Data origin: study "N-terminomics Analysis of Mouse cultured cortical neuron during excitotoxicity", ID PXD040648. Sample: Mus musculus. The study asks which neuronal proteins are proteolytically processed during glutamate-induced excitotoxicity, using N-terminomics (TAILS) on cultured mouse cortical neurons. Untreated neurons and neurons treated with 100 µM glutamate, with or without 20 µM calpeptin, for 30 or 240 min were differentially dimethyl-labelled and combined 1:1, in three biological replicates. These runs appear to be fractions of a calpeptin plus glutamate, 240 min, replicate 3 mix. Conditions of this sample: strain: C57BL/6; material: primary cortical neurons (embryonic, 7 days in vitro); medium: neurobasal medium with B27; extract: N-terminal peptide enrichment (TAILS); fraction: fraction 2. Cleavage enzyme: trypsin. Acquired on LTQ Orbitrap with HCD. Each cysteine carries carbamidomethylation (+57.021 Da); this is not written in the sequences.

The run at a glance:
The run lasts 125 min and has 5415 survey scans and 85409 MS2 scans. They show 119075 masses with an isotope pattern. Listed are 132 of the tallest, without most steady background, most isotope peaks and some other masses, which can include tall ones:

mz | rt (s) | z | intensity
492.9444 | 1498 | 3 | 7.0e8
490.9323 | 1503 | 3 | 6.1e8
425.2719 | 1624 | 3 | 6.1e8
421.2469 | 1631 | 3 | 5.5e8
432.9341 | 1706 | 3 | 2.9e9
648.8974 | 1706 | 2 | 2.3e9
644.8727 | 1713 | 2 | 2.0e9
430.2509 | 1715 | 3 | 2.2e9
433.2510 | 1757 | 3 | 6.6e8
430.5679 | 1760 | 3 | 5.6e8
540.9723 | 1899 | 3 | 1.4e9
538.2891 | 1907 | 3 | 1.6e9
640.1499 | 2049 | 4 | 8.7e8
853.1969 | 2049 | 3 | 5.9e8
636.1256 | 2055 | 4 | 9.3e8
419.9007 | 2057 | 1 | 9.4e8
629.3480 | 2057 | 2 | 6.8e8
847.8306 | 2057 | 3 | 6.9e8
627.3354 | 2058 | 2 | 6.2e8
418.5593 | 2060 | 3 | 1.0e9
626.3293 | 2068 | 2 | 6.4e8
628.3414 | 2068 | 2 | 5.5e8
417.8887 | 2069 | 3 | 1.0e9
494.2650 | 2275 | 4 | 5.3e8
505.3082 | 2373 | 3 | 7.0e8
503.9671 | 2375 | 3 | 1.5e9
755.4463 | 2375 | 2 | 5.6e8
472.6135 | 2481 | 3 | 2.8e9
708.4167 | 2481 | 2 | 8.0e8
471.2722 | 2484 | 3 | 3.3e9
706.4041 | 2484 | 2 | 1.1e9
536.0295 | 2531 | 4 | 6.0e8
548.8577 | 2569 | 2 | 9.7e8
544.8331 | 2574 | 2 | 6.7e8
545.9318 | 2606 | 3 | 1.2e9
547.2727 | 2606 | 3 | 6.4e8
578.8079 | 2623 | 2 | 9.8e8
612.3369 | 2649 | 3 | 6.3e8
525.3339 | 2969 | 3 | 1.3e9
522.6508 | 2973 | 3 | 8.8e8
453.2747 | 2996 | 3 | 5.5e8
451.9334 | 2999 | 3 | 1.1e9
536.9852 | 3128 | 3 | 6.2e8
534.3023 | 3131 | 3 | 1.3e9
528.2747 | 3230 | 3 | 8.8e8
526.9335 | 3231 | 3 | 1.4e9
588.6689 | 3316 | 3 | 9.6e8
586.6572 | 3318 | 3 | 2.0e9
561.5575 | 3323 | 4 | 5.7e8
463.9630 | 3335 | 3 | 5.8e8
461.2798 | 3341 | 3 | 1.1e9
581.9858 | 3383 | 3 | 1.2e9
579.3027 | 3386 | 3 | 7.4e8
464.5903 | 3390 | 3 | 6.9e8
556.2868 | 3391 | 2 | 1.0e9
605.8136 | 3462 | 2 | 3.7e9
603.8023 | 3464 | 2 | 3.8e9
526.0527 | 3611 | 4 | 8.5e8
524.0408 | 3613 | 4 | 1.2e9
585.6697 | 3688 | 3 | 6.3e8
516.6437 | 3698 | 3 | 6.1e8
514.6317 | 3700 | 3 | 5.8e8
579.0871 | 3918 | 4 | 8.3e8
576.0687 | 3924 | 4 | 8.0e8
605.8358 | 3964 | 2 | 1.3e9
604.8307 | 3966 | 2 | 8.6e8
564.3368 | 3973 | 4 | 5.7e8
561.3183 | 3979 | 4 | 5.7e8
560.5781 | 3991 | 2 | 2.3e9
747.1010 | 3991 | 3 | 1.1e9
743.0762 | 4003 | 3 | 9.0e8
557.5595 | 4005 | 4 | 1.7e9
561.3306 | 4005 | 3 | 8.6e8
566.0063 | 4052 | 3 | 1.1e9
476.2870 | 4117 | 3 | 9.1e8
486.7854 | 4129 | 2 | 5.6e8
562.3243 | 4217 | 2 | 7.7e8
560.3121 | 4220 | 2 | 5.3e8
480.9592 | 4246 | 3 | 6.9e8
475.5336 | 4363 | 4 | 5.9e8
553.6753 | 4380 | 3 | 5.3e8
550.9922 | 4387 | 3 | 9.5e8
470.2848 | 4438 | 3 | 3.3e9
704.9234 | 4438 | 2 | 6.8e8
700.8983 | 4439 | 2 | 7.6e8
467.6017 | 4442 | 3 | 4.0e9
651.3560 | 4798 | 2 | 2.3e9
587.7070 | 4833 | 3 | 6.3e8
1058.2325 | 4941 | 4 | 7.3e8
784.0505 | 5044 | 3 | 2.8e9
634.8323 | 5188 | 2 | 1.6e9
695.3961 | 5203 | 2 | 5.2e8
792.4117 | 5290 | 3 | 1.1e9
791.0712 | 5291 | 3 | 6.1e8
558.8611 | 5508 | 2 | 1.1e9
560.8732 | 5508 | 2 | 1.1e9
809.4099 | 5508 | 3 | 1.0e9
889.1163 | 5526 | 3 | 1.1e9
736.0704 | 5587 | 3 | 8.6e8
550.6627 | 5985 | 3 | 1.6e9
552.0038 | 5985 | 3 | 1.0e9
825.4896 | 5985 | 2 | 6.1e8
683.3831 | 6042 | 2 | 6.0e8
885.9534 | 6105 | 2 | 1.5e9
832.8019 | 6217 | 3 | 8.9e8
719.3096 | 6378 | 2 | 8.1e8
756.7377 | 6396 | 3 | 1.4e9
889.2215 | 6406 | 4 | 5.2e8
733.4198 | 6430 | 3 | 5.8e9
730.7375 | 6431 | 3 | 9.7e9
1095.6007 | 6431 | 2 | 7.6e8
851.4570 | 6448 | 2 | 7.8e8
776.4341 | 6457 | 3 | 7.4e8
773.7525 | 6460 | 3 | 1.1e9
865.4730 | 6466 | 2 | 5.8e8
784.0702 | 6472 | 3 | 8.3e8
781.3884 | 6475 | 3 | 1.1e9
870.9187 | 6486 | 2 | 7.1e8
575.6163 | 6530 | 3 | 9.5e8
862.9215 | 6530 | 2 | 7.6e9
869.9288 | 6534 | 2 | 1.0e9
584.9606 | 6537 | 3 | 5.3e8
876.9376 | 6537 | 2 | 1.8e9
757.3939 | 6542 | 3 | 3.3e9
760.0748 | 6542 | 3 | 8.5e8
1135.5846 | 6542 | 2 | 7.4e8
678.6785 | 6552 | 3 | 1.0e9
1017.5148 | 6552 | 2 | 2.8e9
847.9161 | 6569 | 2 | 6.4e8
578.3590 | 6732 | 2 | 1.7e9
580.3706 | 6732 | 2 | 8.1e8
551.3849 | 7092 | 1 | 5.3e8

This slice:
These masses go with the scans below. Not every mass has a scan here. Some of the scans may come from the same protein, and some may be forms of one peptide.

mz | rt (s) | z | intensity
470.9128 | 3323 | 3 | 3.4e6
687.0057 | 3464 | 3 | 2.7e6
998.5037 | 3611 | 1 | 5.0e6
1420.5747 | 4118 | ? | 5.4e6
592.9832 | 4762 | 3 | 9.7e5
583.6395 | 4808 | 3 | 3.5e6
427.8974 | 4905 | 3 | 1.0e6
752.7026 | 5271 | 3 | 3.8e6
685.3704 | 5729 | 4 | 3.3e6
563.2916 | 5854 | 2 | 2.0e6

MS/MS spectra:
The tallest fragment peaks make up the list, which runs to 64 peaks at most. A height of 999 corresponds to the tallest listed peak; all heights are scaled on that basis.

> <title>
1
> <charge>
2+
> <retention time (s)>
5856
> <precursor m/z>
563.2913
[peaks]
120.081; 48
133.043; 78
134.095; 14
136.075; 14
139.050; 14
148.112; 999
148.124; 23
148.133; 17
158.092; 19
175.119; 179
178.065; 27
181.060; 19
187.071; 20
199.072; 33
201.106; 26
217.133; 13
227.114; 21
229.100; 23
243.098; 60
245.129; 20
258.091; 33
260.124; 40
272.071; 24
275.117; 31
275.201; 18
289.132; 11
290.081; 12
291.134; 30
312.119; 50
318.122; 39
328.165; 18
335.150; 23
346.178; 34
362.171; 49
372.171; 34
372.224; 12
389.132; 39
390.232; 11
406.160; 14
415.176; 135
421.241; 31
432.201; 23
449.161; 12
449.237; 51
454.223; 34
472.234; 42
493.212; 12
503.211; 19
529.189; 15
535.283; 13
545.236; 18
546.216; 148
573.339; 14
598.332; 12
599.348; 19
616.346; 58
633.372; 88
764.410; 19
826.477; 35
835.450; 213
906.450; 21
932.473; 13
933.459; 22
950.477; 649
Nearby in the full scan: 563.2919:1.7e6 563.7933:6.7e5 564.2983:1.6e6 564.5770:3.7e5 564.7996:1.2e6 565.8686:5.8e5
Annotated peaks: 175.119 is y1+ +R | 633.372 is y5+ | 764.410 is y6+ +M | 835.450 is y7+ +A | 950.477 is y8+ +D | 291.134 is b2+ +[+28.0313]-FD | 362.171 is b3+ +A | 493.212 is b4+ +M | 158.092 is y1-NH3+ | 372.224 is y3-NH3+ | 616.346 is y5-NH3+ | 932.473 is y8-H2O+ | 933.459 is b8-H2O+ | 148.112 is a1+ | 187.071 is DA internal | 201.106 is MP-CO internal | 217.133 is PF-CO internal | 229.100 is MP internal | 245.129 is PF internal | 328.165 is PFT-H2O internal | 346.178 is PFT internal | 120.081 is imm(F)
Potential peptides:
1. [+28.0313]-FDAMPFTLR: 90%

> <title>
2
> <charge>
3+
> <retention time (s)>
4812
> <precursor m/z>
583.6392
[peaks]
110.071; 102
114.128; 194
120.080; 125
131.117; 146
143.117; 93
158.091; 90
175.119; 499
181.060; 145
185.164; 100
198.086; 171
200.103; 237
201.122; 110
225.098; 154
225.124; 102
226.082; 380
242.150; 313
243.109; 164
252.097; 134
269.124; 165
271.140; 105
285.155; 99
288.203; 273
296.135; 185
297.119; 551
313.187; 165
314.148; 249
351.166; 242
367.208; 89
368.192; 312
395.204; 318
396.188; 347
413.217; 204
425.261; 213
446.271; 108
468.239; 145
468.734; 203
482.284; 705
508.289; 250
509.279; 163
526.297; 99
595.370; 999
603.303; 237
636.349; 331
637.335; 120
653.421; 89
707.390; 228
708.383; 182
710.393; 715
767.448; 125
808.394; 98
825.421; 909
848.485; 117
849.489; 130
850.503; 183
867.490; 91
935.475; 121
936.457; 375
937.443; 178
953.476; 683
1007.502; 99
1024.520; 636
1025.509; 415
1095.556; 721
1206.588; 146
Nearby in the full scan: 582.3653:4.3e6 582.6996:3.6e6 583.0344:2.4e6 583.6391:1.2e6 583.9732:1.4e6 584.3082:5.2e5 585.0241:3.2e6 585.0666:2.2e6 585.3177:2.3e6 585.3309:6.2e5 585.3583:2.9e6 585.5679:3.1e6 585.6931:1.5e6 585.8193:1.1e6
Annotated peaks: 175.119 is y1+ +R | 288.203 is y2+ +L | 425.261 is y3+ +H | 482.284 is y4+ +G | 595.370 is y5+ +L | 710.393 is y6+ +D | 825.421 is y7+ +D | 953.476 is y8+ +Q | 1024.520 is y9+ +A | 1095.556 is y10+ +A | 243.109 is b2+ +QN | 314.148 is b3+ +A | 413.217 is b4+ +V | 526.297 is b5+ +L | 158.091 is y1-NH3+ | 808.394 is y7-NH3+ | 935.475 is y8-H2O+ | 936.457 is y8-NH3+ | 468.239 is y8-H2O++ | 468.734 is y8-NH3++ | 1007.502 is y9-NH3+ | 1206.588 is y11-NH3+ | 603.303 is y11-H2O++ | 225.098 is b2-H2O+ | 226.082 is b2-NH3+ | 296.135 is b3-H2O+ | 297.119 is b3-NH3+ | 395.204 is b4-H2O+ | 396.188 is b4-NH3+ | 508.289 is b5-H2O+ | 509.279 is b5-NH3+ | 636.349 is b6-H2O+ | 637.335 is b6-NH3+ | 707.390 is b7-H2O+ | 200.103 is QA internal | 242.150 is LQ internal | 271.140 is QAA internal | 285.155 is NAV internal | 313.187 is LQA internal | 110.071 is imm(H)
Potential peptides:
1. QNAVLQAAQDDLGHLR: 99%

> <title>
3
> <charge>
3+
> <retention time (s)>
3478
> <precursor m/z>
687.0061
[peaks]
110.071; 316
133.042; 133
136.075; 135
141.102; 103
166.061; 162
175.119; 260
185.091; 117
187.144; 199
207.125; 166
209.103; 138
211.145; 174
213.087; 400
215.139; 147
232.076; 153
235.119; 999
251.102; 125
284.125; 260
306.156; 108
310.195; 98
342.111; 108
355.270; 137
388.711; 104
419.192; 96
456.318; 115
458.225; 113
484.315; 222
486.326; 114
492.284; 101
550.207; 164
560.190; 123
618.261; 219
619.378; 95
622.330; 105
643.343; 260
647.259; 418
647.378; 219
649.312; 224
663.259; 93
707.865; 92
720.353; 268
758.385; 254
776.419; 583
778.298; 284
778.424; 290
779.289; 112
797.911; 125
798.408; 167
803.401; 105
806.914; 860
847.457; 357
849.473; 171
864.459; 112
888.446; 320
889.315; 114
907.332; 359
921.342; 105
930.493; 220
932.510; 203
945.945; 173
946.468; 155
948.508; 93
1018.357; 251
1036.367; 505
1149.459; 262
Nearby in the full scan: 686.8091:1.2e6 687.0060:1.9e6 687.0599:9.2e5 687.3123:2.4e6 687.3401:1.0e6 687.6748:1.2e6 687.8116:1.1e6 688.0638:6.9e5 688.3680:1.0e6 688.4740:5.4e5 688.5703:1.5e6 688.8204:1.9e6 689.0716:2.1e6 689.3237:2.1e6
Annotated peaks: 175.119 is y1+ +R | 622.330 is y5+ | 864.459 is y7+ +LE | 643.343 is y11++ | 707.865 is y12++ +E | 758.385 is y13++ +T | 806.914 is y14++ +P | 888.446 is y15++ +Y | 284.125 is b3+ +APD | 797.911 is y14-H2O++ | 798.408 is y14-NH3++ | 141.102 is a2+ | 110.071 is imm(H) | 136.075 is imm(Y)
Potential peptides:
1. APDYPTEGAHRLEFSVNR: 99%

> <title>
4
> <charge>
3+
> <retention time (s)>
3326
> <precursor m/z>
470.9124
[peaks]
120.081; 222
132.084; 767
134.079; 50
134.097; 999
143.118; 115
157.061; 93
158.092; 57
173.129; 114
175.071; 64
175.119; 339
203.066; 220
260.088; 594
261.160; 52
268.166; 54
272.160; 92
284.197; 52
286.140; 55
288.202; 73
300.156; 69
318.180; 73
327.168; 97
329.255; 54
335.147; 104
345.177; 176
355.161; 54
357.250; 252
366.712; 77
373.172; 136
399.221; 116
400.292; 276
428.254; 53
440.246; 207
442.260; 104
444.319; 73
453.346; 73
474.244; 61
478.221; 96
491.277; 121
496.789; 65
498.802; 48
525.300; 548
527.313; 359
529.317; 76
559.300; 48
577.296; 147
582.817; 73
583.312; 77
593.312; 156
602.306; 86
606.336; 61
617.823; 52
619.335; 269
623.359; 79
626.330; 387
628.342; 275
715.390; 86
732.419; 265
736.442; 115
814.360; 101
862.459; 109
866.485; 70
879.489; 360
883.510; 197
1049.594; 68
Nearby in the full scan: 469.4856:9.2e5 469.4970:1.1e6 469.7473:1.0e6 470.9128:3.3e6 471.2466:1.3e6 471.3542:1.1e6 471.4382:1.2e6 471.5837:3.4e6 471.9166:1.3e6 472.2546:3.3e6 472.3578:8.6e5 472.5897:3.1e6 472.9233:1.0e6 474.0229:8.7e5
Annotated peaks: 175.119 is y1+ +R | 335.147 is y2+ +C | 491.277 is y3+ +K[+28.0313] | 619.335 is y4+ +Q | 732.419 is y5+ +L | 366.712 is y5++ | 879.489 is y6+ +F | 440.246 is y6++ | 496.789 is y7++ +L | 1049.594 is y8+ +G | 525.300 is y8++ | 582.817 is y9++ +D | 626.330 is y10++ +S | 158.092 is y1-NH3+ | 602.306 is y4-NH3+ | 715.390 is y5-NH3+ | 862.459 is y6-NH3+ | 617.823 is y10-NH3++ | 132.084 is a1+ | 175.071 is SD-CO internal | 203.066 is SD internal | 260.088 is SDG internal | 261.160 is LF internal | 286.140 is DGL internal | 318.180 is GLF internal | 373.172 is SDGL internal | 120.081 is imm(F)
Potential peptides:
1. [+28.0313]-MSDGLFLQK[+28.0313]CR: 90%

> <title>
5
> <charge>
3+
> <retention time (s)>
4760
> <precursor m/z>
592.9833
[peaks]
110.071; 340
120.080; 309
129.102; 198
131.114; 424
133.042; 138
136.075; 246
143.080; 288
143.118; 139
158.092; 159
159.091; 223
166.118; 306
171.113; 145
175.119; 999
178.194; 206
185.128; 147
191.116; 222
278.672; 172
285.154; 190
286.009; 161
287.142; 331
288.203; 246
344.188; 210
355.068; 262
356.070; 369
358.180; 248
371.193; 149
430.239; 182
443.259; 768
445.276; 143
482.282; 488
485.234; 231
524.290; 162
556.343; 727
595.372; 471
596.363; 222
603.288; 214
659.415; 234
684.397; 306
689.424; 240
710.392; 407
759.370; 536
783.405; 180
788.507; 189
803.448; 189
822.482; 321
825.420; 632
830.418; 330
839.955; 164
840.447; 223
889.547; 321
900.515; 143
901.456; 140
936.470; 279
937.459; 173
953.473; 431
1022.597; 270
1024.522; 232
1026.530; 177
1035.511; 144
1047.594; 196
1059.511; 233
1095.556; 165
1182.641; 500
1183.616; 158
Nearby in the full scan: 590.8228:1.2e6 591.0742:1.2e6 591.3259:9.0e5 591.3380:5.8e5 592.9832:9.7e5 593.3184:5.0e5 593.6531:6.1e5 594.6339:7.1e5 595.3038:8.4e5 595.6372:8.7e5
Against scan 2, this peptide measures about 28.03 Da heavier. Recurring here: scan 2's y2+, y4+, y5+, y6+, y7+, y8+, y9+ and y10+.
Annotated peaks: 175.119 is y1+ +R | 288.203 is y2+ +L | 482.282 is y4+ +GH | 595.372 is y5+ +L | 710.392 is y6+ +D | 825.420 is y7+ +D | 953.473 is y8+ +Q | 1024.522 is y9+ +A | 1095.556 is y10+ +A | 158.092 is y1-NH3+ | 129.102 is a1+ | 285.154 is NAV internal | 110.071 is imm(H)
Potential peptides:
1. [+28.0313]-QNAVLQAAQDDLGHLR: 90%

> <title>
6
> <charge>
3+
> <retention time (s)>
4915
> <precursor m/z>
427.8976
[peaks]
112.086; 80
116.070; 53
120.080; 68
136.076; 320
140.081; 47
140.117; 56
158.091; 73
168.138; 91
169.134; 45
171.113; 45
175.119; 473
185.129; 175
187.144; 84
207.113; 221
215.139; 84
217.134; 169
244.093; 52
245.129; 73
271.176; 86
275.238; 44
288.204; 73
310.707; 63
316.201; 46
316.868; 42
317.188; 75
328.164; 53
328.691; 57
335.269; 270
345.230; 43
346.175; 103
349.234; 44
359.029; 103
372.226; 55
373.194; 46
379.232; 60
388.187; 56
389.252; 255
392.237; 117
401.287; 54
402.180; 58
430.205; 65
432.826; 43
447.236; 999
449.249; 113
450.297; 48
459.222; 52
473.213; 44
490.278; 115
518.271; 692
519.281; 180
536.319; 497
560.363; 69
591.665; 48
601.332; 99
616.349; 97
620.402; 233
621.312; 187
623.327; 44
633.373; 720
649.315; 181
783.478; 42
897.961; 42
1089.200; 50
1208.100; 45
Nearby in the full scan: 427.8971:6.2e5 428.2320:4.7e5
Compared with scan 1, the neutral mass is about 156.10 Da heavier. Recurring here: that scan's y1+ and y5+. Shifted by that mass: that scan's b2+ to 447.236 (b3+ here), b3+ to 518.271 (b4+ here), b4+ to 649.315 (b5+ here).
Annotated peaks: 175.119 is y1+ +R | 288.204 is y2+ +L | 389.252 is y3+ +T | 536.319 is y4+ +F | 633.373 is y5+ +P | 317.188 is y5++ | 447.236 is b3+ +R[+28.0313]FD | 518.271 is b4+ +A | 649.315 is b5+ +M | 158.091 is y1-NH3+ | 271.176 is y2-NH3+ | 372.226 is y3-NH3+ | 616.349 is y5-NH3+ | 430.205 is b3-NH3+ | 490.278 is a4+ | 187.144 is TL-CO internal | 215.139 is TL internal | 217.134 is PF-CO internal | 245.129 is PF internal | 328.164 is PFT-H2O internal | 346.175 is PFT internal | 112.086 is imm(R-NH3) | 120.080 is imm(F)
Potential peptides:
1. R[+28.0313]FDAMPFTLR: 85%

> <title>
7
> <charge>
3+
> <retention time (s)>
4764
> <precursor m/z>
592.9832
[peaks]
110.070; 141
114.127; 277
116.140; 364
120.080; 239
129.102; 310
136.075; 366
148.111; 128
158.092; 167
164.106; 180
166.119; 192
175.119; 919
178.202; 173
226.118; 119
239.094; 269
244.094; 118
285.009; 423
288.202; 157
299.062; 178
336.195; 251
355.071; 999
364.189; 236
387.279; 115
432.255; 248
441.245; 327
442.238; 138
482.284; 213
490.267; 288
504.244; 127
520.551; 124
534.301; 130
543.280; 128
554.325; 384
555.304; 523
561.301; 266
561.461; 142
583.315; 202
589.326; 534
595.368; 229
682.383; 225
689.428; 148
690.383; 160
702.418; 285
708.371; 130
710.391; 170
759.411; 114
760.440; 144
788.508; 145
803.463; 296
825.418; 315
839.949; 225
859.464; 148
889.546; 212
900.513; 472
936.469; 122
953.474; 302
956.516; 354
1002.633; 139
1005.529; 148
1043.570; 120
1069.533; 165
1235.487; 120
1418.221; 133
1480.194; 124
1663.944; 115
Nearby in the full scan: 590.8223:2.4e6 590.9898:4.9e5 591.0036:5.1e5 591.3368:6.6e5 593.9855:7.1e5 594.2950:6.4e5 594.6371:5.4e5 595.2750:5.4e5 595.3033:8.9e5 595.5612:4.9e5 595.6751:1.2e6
The same precursor as scan 5 and at about the same time. The peaks in common include scan 5's y1+, y2+, y4+, y5+, y6+, y7+ and y8+.
Annotated peaks: 175.119 is y1+ +R | 288.202 is y2+ +L | 482.284 is y4+ +GH | 595.368 is y5+ +L | 710.391 is y6+ +D | 825.418 is y7+ +D | 953.474 is y8+ +Q | 441.245 is b4+ | 554.325 is b5+ +L | 682.383 is b6+ +Q | 158.092 is y1-NH3+ | 936.469 is y8-NH3+ | 504.244 is y9-NH3++ | 129.102 is a1+ | 110.070 is imm(H)
Potential peptides:
1. [+28.0313]-QNAVLQAAQDDLGHLR: 90%

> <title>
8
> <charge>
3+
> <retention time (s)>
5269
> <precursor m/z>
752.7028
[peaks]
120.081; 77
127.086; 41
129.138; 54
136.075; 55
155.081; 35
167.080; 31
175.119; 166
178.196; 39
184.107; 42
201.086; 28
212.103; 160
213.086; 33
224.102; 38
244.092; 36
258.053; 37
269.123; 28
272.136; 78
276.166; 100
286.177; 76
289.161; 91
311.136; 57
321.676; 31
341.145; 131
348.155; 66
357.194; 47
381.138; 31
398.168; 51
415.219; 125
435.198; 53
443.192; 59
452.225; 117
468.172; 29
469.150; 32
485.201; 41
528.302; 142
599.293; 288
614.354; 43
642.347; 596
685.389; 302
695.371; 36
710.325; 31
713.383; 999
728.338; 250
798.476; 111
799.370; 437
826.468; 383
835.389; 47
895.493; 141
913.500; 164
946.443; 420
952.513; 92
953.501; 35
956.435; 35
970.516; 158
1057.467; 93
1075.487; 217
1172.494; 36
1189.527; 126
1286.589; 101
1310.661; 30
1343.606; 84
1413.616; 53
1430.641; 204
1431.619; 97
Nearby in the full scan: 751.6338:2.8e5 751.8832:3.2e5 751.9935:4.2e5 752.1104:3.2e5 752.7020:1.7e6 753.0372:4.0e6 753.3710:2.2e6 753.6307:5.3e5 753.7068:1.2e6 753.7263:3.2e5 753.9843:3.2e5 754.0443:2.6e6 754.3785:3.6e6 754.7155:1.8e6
Annotated peaks: 175.119 is y1+ +R | 289.161 is y2+ +N | 452.225 is y3+ +Y | 599.293 is y4+ +F | 728.338 is y5+ +E | 799.370 is y6+ +A | 946.443 is y7+ +F | 1075.487 is y8+ +E | 1189.527 is y9+ +N | 1286.589 is y10+ +P | 1343.606 is y11+ +G | 1430.641 is y12+ +S | 286.177 is b2+ +K[+28.0313]E | 415.219 is b3+ +E | 528.302 is b4+ +L | 642.347 is b5+ +N | 321.676 is b5++ | 713.383 is b6+ +A | 357.194 is b6++ | 826.468 is b7+ +I | 913.500 is b8+ +S | 970.516 is b9+ +G | 1310.661 is b12+ +PNE | 272.136 is y2-NH3+ | 435.198 is y3-NH3+ | 710.325 is y5-H2O+ | 1057.467 is y8-H2O+ | 1172.494 is y9-NH3+ | 1413.616 is y12-NH3+ | 695.371 is b6-H2O+ | 895.493 is b8-H2O+ | 952.513 is b9-H2O+ | 953.501 is b9-NH3+ | 129.138 is a1+ | 614.354 is a5+ | 685.389 is a6+ | 798.476 is a7+ | 127.086 is GP-CO internal | 155.081 is GP internal | 184.107 is PN-CO internal | 201.086 is AE internal | 212.103 is PN internal | 244.092 is NE internal | 269.123 is GPN internal | 341.145 is PNE internal | 348.155 is EFA internal | 398.168 is GPNE internal | 120.081 is imm(F) | 136.075 is imm(Y)
Potential peptides:
1. K[+28.0313]EELNAISGPNEFAEFYNR: 60%
2. [+28.0313]-KEELNAISGPNEFAEFYNR: 30%
The peaks do not settle the modification site.

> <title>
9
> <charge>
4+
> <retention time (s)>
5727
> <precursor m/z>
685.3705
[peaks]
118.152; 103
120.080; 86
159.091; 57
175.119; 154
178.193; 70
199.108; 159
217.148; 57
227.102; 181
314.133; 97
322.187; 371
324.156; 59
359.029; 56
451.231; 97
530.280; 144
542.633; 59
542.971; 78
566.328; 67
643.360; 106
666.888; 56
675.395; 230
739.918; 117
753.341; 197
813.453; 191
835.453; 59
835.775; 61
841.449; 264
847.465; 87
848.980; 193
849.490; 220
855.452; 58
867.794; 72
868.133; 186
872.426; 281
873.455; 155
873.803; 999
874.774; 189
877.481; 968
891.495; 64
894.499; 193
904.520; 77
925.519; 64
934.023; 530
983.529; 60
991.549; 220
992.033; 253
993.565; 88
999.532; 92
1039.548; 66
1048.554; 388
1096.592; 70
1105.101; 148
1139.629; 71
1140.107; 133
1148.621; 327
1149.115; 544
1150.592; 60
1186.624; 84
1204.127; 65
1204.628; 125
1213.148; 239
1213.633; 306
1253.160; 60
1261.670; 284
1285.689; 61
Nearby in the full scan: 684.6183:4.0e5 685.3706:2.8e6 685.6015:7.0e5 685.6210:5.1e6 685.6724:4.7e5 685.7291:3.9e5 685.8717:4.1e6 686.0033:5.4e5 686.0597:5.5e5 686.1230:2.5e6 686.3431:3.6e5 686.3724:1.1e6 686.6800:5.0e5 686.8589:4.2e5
Annotated peaks: 175.119 is y1+ +R | 322.187 is y2+ +F | 451.231 is y3+ +E | 894.499 is y7+ | 993.565 is y8+ +V | 675.395 is y11++ +SLR | 739.918 is y12++ +E | 813.453 is y13++ +F | 542.633 is y13+++ | 848.980 is y14++ +A | 877.481 is y15++ +G | 934.023 is y16++ +L | 991.549 is y17++ +D | 1048.554 is y18++ +N | 1105.101 is y19++ +L | 1148.621 is y20++ +S | 1213.148 is y21++ +E | 1261.670 is y22++ +P | 841.449 is y22+++ | 873.803 is y23+++ +P | 217.148 is b2+ +[+32.0564]-SP | 530.280 is b5+ +PES | 643.360 is b6+ +L | 872.426 is b8+ +ND | 873.455 is b16++ | 855.452 is b23+++ | 566.328 is y9-H2O++ | 666.888 is y11-NH3++ | 925.519 is y16-NH3++ | 1039.548 is y18-H2O++ | 1096.592 is y19-NH3++ | 1139.629 is y20-H2O++ | 1140.107 is y20-NH3++ | 1204.127 is y21-H2O++ | 1204.628 is y21-NH3++ | 1253.160 is y22-NH3++ | 199.108 is PE-CO internal | 227.102 is PE internal | 314.133 is PES internal | 324.156 is PPE internal | 120.080 is imm(F) | 542.971 is y13+++ isotope | 1149.115 is y20++ isotope
Potential peptides:
1. [+32.0564]-SPPESLNDLGAFESLRVPGK[+32.0564]EEFR: 90%

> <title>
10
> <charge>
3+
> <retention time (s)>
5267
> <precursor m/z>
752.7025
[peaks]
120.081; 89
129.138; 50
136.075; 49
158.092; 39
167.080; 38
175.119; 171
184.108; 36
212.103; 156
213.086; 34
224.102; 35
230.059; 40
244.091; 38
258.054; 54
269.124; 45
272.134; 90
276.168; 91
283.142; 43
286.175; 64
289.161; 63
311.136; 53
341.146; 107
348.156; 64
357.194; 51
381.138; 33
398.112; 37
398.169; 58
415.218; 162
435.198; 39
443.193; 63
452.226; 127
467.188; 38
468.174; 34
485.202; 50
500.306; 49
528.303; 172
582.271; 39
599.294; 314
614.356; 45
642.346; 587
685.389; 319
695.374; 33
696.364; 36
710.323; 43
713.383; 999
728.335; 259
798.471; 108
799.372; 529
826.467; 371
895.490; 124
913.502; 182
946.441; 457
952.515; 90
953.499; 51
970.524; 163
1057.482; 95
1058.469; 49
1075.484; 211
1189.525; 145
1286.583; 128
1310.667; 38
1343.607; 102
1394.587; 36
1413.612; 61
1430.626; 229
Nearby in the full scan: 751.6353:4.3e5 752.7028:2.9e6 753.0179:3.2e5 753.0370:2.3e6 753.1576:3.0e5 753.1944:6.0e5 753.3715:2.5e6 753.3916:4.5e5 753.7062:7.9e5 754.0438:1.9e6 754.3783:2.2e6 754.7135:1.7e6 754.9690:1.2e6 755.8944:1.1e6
Annotated peaks: 175.119 is y1+ +R | 289.161 is y2+ +N | 452.226 is y3+ +Y | 599.294 is y4+ +F | 728.335 is y5+ +E | 799.372 is y6+ +A | 946.441 is y7+ +F | 1075.484 is y8+ +E | 1189.525 is y9+ +N | 1286.583 is y10+ +P | 1343.607 is y11+ +G | 1430.626 is y12+ +S | 286.175 is b2+ +K[+14.0157]E[+14.0157] | 415.218 is b3+ +E | 528.303 is b4+ +L | 642.346 is b5+ +N | 713.383 is b6+ +A | 357.194 is b6++ | 826.467 is b7+ +I | 913.502 is b8+ +S | 970.524 is b9+ +G | 1310.667 is b12+ +PNE | 158.092 is y1-NH3+ | 272.134 is y2-NH3+ | 435.198 is y3-NH3+ | 582.271 is y4-NH3+ | 710.323 is y5-H2O+ | 1058.469 is y8-NH3+ | 1413.612 is y12-NH3+ | 695.374 is b6-H2O+ | 696.364 is b6-NH3+ | 895.490 is b8-H2O+ | 952.515 is b9-H2O+ | 953.499 is b9-NH3+ | 500.306 is a4+ | 685.389 is a6+ | 798.471 is a7+ | 184.108 is PN-CO internal | 212.103 is PN internal | 244.091 is NE internal | 269.124 is GPN internal | 341.146 is PNE internal | 348.156 is EFA internal | 398.169 is GPNE internal | 120.081 is imm(F) | 136.075 is imm(Y)
Potential peptides:
1. K[+14.0157]E[+14.0157]ELNAISGPNEFAEFYNR: 75%
2. K[+14.0157]EE[+14.0157]LNAISGPNEFAEFYNR: 10%
3. KE[+14.0157]E[+14.0157]LNAISGPNEFAEFYNR: 10%
The peaks do not settle the modification site.

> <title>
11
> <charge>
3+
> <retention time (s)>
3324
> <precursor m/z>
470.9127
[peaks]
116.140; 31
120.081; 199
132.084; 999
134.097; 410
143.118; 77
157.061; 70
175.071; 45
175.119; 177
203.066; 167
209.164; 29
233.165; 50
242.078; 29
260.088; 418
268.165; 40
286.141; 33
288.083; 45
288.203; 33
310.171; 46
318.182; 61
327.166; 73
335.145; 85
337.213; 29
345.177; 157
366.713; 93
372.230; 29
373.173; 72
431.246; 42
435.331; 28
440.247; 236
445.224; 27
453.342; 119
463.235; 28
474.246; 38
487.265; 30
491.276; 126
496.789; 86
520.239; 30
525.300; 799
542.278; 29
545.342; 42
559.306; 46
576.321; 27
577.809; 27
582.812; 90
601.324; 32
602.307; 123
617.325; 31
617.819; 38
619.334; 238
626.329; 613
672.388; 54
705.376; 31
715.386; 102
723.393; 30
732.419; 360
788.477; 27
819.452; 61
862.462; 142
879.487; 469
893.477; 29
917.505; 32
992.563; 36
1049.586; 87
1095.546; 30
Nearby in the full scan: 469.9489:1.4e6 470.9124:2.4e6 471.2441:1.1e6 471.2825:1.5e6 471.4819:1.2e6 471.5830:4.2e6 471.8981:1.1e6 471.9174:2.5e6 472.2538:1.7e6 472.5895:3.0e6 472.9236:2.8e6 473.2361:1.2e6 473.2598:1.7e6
Same precursor as scan 4 and at about the same time. Shared peaks include that scan's y5++, y6+, y6++, y7++, y8+, y8++, y9++ and y10++.
Annotated peaks: 175.119 is y1+ +R | 491.276 is y3+ +K[+28.0313]C | 619.334 is y4+ +Q | 310.171 is y4++ | 732.419 is y5+ +L | 366.713 is y5++ | 879.487 is y6+ +F | 440.247 is y6++ | 992.563 is y7+ +L | 496.789 is y7++ | 1049.586 is y8+ +G | 525.300 is y8++ | 582.812 is y9++ +D | 626.329 is y10++ +S | 474.246 is y3-NH3+ | 601.324 is y4-H2O+ | 602.307 is y4-NH3+ | 715.386 is y5-NH3+ | 862.462 is y6-NH3+ | 617.325 is y10-H2O++ | 617.819 is y10-NH3++ | 132.084 is a1+ | 175.071 is SD-CO internal | 203.066 is SD internal | 242.078 is SDG-H2O internal | 260.088 is SDG internal | 286.141 is DGL internal | 318.182 is GLF internal | 373.173 is SDGL internal | 445.224 is QK[+28.0313]C internal | 545.342 is FLQK[+28.0313] internal | 120.081 is imm(F)
Potential peptides:
1. [+28.0313]-MSDGLFLQK[+28.0313]CR: 90%

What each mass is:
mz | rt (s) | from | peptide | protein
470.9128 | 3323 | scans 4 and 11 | [+28.0313]-MSDGLFLQK[+28.0313]CR | Idh3a
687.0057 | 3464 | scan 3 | APDYPTEGAHRLEFSVNR | Nif3l1
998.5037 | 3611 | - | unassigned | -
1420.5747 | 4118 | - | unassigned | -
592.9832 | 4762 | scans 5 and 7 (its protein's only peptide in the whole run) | [+28.0313]-QNAVLQAAQDDLGHLR | Rabep1 (rests on one peptide)
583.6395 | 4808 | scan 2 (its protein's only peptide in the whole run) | QNAVLQAAQDDLGHLR | Rabep1 (rests on one peptide)
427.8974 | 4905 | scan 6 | R[+28.0313]FDAMPFTLR | Pa2g4
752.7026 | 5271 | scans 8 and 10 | K[+14.0157]E[+14.0157]ELNAISGPNEFAEFYNR (site uncertain) | Sf3a3
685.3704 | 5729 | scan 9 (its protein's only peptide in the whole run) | [+32.0564]-SPPESLNDLGAFESLRVPGK[+32.0564]EEFR | Vps50 (rests on one peptide)
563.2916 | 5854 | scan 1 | [+28.0313]-FDAMPFTLR | Pa2g4

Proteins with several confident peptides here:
- Scans 1 and 6: 2 peptides of Proliferation-associated protein 2G4 (Pa2g4, P50580). These scans cover residues 272-281 of its 394 residues.